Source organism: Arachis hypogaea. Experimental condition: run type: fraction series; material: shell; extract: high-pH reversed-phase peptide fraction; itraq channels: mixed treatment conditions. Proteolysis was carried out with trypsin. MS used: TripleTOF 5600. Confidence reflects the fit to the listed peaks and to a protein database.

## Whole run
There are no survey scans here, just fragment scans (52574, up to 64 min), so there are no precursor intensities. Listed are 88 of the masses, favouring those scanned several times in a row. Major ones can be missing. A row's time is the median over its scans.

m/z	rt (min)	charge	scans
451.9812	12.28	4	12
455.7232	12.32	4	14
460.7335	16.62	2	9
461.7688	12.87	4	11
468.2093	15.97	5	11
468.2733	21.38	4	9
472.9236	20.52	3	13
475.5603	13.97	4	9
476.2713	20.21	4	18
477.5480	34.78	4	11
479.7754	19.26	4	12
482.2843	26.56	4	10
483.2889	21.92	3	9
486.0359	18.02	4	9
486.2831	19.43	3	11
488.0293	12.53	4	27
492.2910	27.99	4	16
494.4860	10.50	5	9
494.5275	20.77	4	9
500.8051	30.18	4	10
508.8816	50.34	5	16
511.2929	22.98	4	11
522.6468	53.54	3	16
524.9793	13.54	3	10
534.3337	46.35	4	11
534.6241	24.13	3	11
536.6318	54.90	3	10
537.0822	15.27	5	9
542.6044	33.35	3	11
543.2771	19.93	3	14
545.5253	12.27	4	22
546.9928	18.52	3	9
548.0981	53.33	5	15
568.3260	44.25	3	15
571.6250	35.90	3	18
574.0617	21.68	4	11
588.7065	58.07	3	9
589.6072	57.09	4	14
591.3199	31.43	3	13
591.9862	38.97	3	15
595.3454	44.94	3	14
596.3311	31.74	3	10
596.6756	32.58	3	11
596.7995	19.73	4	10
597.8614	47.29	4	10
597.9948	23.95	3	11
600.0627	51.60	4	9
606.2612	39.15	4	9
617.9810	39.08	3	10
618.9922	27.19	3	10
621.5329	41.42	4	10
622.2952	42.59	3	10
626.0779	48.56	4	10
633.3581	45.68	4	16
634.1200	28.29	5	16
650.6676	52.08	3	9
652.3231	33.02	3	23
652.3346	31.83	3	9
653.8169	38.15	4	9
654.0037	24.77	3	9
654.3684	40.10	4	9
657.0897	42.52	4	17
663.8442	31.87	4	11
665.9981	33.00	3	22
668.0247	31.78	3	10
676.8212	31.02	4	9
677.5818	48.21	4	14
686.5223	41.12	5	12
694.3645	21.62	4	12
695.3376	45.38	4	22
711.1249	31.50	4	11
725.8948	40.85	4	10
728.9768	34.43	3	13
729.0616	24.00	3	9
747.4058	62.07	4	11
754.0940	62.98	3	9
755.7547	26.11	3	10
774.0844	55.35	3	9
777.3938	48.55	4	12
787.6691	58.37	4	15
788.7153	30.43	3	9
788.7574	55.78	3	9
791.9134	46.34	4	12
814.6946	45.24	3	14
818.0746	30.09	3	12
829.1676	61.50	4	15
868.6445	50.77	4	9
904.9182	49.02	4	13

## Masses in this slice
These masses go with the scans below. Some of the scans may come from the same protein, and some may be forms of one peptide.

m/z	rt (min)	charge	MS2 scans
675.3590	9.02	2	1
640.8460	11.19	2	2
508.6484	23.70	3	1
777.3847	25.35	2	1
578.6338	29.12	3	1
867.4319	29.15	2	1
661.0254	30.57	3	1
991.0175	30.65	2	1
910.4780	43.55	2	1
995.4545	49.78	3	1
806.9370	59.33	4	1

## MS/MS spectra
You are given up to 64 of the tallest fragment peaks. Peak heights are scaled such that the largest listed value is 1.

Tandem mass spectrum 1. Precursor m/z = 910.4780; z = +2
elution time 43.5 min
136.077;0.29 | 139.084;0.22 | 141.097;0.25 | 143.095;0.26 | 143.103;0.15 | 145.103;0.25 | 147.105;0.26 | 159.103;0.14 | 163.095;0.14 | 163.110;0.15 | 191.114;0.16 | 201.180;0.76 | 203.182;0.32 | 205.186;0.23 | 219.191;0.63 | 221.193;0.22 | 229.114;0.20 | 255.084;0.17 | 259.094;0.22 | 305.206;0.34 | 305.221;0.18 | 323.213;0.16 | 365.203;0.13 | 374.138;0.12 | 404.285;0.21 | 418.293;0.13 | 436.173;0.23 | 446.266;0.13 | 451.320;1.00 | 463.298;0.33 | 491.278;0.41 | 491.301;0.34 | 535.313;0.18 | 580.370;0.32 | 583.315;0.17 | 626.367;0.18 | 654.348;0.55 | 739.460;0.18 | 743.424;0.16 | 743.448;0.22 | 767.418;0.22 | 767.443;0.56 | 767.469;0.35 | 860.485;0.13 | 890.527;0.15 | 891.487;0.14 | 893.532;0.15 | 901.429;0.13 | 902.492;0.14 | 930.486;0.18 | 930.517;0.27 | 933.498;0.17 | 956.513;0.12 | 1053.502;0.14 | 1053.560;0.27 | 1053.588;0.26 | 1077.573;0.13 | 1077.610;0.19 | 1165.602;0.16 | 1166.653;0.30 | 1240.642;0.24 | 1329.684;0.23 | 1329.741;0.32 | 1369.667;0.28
What each peak is:
| m/z | ion |
|---|---|
| 451.32 | y1 +K(+304.21) |
| 580.37 | y2 +E |
| 743.42 | y3 +Y |
| 1053.56 | y5 +YF |
| 1166.65 | y6 +L |
| 1329.68 | y7 +Y |
| 491.30 | b1 +(+304.21)-W |
| 654.35 | b2 +Y |
| 767.44 | b3 +L |
| 930.52 | b4 +Y |
| 1077.57 | b5 +F |
| 1240.64 | b6 +Y |
| 1369.67 | b7 +E |
| 463.30 | a1 |
| 626.37 | a2 |
| 136.08 | Imm-Y |
First choice: (+304.21)-WYLYFYEK(+304.21) (prob. 99%)

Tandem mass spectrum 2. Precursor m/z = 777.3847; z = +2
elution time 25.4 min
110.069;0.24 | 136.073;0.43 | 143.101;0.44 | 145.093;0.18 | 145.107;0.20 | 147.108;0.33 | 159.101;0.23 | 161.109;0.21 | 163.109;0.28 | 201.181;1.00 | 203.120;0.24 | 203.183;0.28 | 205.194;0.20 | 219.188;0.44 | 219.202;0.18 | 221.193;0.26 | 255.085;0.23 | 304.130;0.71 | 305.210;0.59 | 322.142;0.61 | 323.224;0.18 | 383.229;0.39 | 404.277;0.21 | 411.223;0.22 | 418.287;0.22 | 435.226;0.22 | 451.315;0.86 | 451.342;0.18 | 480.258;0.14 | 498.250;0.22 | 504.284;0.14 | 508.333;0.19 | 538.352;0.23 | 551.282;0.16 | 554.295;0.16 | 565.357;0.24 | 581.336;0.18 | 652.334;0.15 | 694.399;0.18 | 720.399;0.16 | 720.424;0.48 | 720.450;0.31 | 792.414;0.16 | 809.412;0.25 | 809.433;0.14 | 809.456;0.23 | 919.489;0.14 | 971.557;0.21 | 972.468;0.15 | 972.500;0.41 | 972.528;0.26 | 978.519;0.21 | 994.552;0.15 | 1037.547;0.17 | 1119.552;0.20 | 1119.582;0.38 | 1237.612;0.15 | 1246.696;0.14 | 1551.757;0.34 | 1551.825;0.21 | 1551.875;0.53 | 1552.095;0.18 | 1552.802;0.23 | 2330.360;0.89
What each peak is:
| m/z | ion |
|---|---|
| 451.32 | y1 +K(+304.21) |
| 565.36 | y2 +N |
| 694.40 | y3 +E |
| 809.43 | y4 +D |
| 972.50 | y5 +Y |
| 1119.55 | y6 +F |
| 322.14 | b3 +SSF |
| 435.23 | b4 +L |
| 792.41 | y4-NH3 |
| 551.28 | y6-H2O^2 |
| 304.13 | b3-H2O |
| 136.07 | Imm-Y |
| 305.21 | cleaved tag |
First choice: SSFLFYDENK(+304.21) (prob. 99%)

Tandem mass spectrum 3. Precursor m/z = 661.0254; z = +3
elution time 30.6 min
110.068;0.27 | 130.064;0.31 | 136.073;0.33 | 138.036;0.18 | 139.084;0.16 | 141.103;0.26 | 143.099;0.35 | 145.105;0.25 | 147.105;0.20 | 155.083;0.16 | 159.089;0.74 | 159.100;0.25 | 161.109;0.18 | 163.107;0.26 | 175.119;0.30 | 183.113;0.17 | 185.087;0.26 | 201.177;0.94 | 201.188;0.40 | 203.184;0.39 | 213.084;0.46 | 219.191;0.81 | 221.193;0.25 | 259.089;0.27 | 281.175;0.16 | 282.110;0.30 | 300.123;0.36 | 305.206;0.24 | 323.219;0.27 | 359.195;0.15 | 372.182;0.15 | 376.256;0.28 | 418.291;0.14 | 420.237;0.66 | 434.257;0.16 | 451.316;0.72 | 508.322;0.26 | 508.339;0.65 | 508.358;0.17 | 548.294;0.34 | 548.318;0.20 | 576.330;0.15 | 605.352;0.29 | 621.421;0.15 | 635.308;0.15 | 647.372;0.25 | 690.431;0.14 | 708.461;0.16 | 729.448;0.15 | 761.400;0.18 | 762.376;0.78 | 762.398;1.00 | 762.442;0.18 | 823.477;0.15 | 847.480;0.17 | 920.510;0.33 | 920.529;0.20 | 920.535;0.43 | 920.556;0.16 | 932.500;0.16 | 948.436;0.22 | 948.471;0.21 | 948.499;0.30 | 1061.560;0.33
What each peak is:
| m/z | ion |
|---|---|
| 451.32 | y1 +K(+304.21) |
| 508.34 | y2 +G |
| 621.42 | y3 +I |
| 708.46 | y4 +S |
| 823.48 | y5 +D |
| 920.54 | y6 +P |
| 420.24 | b1 +(+304.21)-D |
| 548.29 | b2 +Q |
| 647.37 | b3 +V |
| 762.40 | b4 +D |
| 948.47 | b5 +W |
| 1061.56 | b6 +L |
First choice: (+304.21)-DQVDWLPDSIGK(+304.21) (prob. 99%)

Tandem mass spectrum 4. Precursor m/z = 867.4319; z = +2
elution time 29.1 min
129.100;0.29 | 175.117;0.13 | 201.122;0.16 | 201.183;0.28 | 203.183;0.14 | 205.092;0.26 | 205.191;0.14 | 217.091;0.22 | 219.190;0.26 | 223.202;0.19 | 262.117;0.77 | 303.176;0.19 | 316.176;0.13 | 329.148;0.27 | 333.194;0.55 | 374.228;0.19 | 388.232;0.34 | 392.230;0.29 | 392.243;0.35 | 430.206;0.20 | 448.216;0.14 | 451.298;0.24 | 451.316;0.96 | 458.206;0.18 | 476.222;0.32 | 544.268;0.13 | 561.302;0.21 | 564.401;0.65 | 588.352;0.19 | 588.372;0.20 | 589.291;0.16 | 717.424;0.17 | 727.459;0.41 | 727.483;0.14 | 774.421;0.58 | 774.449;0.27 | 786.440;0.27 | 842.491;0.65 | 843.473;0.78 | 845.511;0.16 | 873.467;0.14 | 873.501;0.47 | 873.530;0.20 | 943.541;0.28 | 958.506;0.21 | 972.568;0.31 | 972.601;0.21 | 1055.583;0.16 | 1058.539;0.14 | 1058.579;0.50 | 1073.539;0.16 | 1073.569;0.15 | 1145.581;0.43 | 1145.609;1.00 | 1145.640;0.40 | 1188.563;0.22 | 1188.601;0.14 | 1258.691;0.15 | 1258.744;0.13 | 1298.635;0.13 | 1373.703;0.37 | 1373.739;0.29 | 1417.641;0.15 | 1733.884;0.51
What each peak is:
| m/z | ion |
|---|---|
| 451.32 | y1 +K(+304.21) |
| 564.40 | y2 +L |
| 727.46 | y3 +Y |
| 842.49 | y4 +D |
| 943.54 | y5 +T |
| 1058.58 | y6 +D |
| 1145.61 | y7 +S |
| 1258.69 | y8 +L |
| 1373.70 | y9 +D |
| 262.12 | b3 +FGG |
| 476.22 | b5 +VD |
| 589.29 | b6 +L |
| 458.21 | b5-H2O |
| 448.22 | a5 |
| 561.30 | a6 |
| 1733.88 | precursor |
First choice: FGGVDLSDTDYLK(+304.21) (prob. 99%)

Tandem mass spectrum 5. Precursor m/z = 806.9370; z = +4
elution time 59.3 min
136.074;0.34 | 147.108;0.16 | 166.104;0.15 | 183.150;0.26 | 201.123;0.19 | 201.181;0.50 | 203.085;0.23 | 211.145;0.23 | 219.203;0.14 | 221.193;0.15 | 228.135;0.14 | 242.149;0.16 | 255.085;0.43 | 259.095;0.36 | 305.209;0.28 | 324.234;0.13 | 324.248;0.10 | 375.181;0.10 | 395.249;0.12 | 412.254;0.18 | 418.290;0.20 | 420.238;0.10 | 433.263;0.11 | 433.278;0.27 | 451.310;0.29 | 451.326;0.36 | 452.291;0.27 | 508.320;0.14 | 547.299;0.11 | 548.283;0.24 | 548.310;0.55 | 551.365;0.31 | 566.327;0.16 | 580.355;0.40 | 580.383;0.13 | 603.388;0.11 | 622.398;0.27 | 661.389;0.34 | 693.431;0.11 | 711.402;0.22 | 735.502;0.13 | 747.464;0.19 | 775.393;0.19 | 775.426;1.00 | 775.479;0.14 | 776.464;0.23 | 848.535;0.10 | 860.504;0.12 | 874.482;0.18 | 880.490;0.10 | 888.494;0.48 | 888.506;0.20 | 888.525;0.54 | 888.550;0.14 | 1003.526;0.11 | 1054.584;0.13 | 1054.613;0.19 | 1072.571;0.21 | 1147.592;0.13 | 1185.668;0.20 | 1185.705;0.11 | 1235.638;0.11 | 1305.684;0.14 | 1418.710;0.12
What each peak is:
| m/z | ion |
|---|---|
| 451.33 | y1 +K(+304.21) |
| 580.36 | y2 +E |
| 711.40 | y3 +M |
| 1003.53 | y5 +EY |
| 1418.71 | y10 |
| 433.28 | b1 +(+304.21)-Q |
| 661.39 | b3 +DL |
| 775.43 | b4 +N |
| 888.51 | b5 +L |
| 1185.67 | b8 +PSL |
| 1054.58 | b7-H2O |
| 412.25 | int. IQVA |
| 136.07 | Imm-Y |
First choice: (+304.21)-QDLNLPSLPIIQVAIASGSEYMEK(+304.21) (prob. 90%)

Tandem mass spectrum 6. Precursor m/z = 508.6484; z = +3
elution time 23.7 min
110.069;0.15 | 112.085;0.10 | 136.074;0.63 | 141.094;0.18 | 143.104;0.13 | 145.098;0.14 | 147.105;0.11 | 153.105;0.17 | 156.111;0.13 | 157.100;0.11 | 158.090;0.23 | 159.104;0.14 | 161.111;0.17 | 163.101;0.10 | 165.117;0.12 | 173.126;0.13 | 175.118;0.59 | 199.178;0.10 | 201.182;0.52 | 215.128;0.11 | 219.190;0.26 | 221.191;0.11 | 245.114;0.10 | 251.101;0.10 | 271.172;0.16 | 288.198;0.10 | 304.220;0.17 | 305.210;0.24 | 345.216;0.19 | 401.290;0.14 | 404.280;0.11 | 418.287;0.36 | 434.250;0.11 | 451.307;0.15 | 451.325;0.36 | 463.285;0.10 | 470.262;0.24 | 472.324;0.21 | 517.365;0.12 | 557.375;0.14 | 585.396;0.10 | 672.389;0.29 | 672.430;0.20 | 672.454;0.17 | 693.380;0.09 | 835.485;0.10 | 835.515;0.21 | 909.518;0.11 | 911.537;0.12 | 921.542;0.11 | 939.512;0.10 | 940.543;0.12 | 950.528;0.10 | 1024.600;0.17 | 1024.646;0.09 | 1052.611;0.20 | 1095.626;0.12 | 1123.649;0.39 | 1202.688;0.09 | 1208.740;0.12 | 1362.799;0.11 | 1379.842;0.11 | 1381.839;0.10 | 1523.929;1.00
What each peak is:
| m/z | ion |
|---|---|
| 175.12 | y1 +R |
| 288.20 | y2 +I |
| 401.29 | y3 +I |
| 472.32 | y4 +A |
| 672.43 | y6 +SI |
| 835.52 | y7 +Y |
| 950.53 | y8 +D |
| 345.22 | b3^2 +(+304.21)-LRD |
| 939.51 | b5 +YS |
| 470.26 | b5^2 |
| 1052.61 | b6 +I |
| 1123.65 | b7 +A |
| 158.09 | y1-NH3 |
| 271.17 | y2-NH3 |
| 557.38 | b2-NH3 |
| 672.39 | b3-NH3 |
| 112.09 | Imm-R-NH3 |
| 136.07 | Imm-Y |
| 305.21 | cleaved tag |
First choice: (+304.21)-LRDYSIAIIR (prob. 99%)

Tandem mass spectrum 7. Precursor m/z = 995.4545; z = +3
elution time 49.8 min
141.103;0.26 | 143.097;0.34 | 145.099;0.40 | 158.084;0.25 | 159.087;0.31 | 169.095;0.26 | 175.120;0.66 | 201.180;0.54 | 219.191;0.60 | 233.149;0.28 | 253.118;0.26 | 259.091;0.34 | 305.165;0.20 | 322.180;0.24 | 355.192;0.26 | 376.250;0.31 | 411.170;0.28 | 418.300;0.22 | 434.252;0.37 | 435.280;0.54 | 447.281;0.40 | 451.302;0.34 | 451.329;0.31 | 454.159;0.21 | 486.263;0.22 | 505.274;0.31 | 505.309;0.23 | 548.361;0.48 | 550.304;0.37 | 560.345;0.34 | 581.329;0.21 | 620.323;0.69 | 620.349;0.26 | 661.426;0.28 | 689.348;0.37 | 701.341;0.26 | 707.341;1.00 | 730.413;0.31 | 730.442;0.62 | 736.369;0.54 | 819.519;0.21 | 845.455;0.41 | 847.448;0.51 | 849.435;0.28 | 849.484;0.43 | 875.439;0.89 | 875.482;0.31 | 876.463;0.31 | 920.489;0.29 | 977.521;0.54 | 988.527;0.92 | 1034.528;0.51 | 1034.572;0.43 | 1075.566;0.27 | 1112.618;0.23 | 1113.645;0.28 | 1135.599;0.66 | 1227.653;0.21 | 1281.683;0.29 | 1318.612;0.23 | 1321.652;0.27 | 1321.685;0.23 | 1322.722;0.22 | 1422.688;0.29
What each peak is:
| m/z | ion |
|---|---|
| 175.12 | y1 +R |
| 550.30 | y4 +DIF |
| 736.37 | y5 +W |
| 920.49 | y7 +AL |
| 977.52 | y8 +G |
| 1034.53 | y9 +G |
| 1135.60 | y10 +T |
| 1321.65 | y12 +GE |
| 1422.69 | y13 +T |
| 434.25 | b1 +(+304.21)-E |
| 620.32 | b3 +AD |
| 707.34 | b4 +S |
| 875.44 | b6 +PA |
| 988.53 | b7 +I |
| 1075.57 | b8 +S |
| 305.17 | y2-NH3 |
| 689.35 | b4-H2O |
| 847.45 | a6 |
First choice: (+304.21)-EADSPAISNEDETGETGGALWDIFR (prob. 99%)

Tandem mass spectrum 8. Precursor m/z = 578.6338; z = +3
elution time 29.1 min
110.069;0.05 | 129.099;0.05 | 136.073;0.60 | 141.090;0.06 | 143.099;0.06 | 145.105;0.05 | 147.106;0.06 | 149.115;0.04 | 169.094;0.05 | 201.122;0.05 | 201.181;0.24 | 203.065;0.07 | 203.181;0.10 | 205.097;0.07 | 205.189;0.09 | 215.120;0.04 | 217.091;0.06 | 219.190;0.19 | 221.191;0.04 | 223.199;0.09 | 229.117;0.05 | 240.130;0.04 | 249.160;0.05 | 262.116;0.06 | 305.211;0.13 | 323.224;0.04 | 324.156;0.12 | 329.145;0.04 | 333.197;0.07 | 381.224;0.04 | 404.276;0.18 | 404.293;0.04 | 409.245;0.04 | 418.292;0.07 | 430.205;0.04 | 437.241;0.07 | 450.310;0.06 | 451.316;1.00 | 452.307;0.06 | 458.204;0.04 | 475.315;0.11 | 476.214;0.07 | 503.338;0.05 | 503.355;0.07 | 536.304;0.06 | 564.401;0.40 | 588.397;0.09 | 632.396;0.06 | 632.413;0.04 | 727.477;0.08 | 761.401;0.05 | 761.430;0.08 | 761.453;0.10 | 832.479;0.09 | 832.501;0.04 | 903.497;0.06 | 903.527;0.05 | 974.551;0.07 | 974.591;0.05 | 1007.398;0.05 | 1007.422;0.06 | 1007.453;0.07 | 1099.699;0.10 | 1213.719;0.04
The same neutral mass as scan 4, at another charge and at about the same time. Recurring here: that scan's b3, b5, y1 and y2.
What each peak is:
| m/z | ion |
|---|---|
| 451.32 | y1 +K(+304.21) |
| 564.40 | y2 +L |
| 205.10 | b2 +FG |
| 262.12 | b3 +G |
| 476.21 | b5 +VD |
| 1007.42 | b10 |
| 458.20 | b5-H2O |
| 329.15 | int. GGVD |
| 136.07 | Imm-Y |
| 305.21 | cleaved tag |
First choice: FGGVDLSDTDYLK(+304.21) (prob. 99%)

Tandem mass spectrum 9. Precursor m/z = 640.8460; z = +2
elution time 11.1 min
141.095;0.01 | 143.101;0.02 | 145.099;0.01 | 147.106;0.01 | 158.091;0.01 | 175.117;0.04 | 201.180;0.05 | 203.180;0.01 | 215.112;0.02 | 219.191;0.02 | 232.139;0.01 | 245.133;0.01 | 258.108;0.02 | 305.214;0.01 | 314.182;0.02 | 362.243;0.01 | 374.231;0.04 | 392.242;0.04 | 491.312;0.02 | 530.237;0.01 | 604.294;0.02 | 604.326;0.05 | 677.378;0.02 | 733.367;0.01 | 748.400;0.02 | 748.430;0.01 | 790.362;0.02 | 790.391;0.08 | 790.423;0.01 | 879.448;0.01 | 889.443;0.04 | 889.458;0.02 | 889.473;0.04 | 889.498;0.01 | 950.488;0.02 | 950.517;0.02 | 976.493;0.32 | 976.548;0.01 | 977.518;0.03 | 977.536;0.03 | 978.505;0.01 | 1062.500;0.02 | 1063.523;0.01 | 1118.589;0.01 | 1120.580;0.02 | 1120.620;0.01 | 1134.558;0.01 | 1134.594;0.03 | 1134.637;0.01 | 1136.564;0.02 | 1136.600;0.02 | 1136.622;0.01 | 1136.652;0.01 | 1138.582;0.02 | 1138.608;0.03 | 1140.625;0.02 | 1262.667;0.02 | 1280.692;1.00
What each peak is:
| m/z | ion |
|---|---|
| 175.12 | y1 +R |
| 232.14 | y2 +G |
| 604.33 | y6 |
| 733.37 | y7 +E |
| 790.39 | y8 +G |
| 889.46 | y9 +V |
| 392.24 | b1 +(+304.21)-S |
| 491.31 | b2 +V |
| 677.38 | b4 +GE |
| 748.40 | b5 +A |
| 879.45 | b6 +M |
| 950.49 | b7 +A |
| 158.09 | y1-NH3 |
| 215.11 | y2-NH3 |
| 314.18 | y3-NH3 |
| 1280.69 | precursor |
| 305.21 | cleaved tag |
First choice: (+304.21)-SVGEAMAVGR (prob. 99%)

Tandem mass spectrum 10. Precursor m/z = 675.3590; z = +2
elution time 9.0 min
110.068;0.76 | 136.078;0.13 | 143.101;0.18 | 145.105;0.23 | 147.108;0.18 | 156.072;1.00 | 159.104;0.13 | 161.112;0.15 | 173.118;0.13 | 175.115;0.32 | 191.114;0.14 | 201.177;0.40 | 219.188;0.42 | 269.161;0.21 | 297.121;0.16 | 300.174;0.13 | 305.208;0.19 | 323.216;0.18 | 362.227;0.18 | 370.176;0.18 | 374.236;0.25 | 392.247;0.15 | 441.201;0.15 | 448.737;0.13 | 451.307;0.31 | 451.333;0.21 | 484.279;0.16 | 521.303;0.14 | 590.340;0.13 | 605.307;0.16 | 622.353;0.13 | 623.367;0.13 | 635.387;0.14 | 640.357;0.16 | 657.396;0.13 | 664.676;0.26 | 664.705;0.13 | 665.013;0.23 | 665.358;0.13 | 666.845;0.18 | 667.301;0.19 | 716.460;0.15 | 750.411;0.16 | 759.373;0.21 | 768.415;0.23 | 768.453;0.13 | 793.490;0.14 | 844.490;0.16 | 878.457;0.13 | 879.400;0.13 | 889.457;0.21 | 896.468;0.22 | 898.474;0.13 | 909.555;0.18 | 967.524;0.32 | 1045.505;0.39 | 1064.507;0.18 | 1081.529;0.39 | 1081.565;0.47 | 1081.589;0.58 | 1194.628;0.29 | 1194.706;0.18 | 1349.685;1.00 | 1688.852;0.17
What each peak is:
| m/z | ion |
|---|---|
| 269.16 | y2 +IH |
| 392.25 | b1 +(+304.21)-S |
| 640.36 | b3 +FT |
| 768.42 | b4 +Q |
| 896.47 | b5 +Q |
| 967.52 | b6 +A |
| 1081.57 | b7 +N |
| 1194.63 | b8 +I |
| 521.30 | b2-H2O |
| 622.35 | b3-H2O |
| 750.41 | b4-H2O |
| 878.46 | b5-H2O |
| 666.85 | precursor-NH3^2 |
| 110.07 | Imm-H |
First choice: (+304.21)-SFTQQANIH (prob. 99%)

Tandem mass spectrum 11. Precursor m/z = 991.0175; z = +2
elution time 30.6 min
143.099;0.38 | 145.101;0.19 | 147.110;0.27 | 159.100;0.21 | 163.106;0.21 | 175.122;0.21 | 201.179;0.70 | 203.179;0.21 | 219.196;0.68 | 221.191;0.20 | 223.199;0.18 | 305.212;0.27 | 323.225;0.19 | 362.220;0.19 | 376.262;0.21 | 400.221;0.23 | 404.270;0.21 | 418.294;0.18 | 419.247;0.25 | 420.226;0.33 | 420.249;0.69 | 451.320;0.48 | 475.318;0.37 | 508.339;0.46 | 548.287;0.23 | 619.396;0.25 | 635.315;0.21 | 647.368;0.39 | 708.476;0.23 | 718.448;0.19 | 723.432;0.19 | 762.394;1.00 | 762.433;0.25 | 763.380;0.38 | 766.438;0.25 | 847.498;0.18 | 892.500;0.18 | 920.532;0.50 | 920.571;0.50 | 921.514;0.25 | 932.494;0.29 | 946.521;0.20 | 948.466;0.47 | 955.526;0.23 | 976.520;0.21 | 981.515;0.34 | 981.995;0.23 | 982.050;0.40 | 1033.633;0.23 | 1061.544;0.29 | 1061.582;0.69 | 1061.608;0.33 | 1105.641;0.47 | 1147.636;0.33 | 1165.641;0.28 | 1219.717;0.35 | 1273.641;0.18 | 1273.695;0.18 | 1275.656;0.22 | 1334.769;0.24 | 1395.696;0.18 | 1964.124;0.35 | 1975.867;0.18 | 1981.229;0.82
The same neutral mass as scan 3, in a different charge state and at about the same time. The peaks in common include scan 3's b3, b4, b5, b6, y1, y2 and y6.
What each peak is:
| m/z | ion |
|---|---|
| 451.32 | y1 +K(+304.21) |
| 508.34 | y2 +G |
| 920.53 | y6 |
| 1033.63 | y7 +L |
| 1219.72 | y8 +W |
| 647.37 | b3 +(+304.21)-DQV |
| 762.39 | b4 +D |
| 948.47 | b5 +W |
| 1061.54 | b6 +L |
| 1273.64 | b8 +PD |
| 982.05 | precursor-H2O^2 |
| 305.21 | cleaved tag |
First choice: (+304.21)-DQVDWLPDSIGK(+304.21) (prob. 99%)

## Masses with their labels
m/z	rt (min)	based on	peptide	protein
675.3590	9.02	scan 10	(+304.21)-SFTQQANIH	Tyrosinase copper-binding domain-containing protein (A0A444ZWV1)
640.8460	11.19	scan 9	(+304.21)-SVGEAMAVGR	Carbamoyl phosphate synthase arginine-specific large chain, chloroplastic (A0A445BW99)
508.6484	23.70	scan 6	(+304.21)-LRDYSIAIIR	Carbamoyl phosphate synthase arginine-specific large chain, chloroplastic (A0A445BW99)
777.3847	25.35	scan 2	SSFLFYDENK(+304.21)	Tyrosinase copper-binding domain-containing protein (A0A444ZWV1)
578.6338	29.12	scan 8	FGGVDLSDTDYLK(+304.21)	Tyrosinase copper-binding domain-containing protein (A0A444ZWV1)
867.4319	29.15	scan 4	FGGVDLSDTDYLK(+304.21)	Tyrosinase copper-binding domain-containing protein (A0A444ZWV1)
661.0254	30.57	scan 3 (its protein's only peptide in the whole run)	(+304.21)-DQVDWLPDSIGK(+304.21)	Disease resistance R13L4/SHOC-2-like LRR domain-containing protein (A0A444WV47) (rests on one peptide)
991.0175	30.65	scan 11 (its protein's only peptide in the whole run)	(+304.21)-DQVDWLPDSIGK(+304.21)	Disease resistance R13L4/SHOC-2-like LRR domain-containing protein (A0A444WV47) (rests on one peptide)
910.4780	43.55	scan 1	(+304.21)-WYLYFYEK(+304.21)	a variant or close relative of Tyrosinase copper-binding domain-containing protein (A0A444ZWV1)
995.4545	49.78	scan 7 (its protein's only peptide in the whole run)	(+304.21)-EADSPAISNEDETGETGGALWDIFR	Lysine-specific demethylase (A0A445ET01) (rests on one peptide)
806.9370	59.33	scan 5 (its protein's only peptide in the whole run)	(+304.21)-QDLNLPSLPIIQVAIASGSEYMEK(+304.21)	Putative carbohydrate esterase (A0A444XVD5) (rests on one peptide)

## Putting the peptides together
- Scans 1, 2, 4, 8 and 10: 4 peptides of Tyrosinase copper-binding domain-containing protein (Ahy_B03g063277, A0A444ZWV1) or of its close relatives.
- Scans 6 and 9: 2 peptides of Carbamoyl phosphate synthase arginine-specific large chain, chloroplastic (Ahy_A08g039279, A0A445BW99). These scans cover residues 354-363 and 469-478 of its 1179 residues.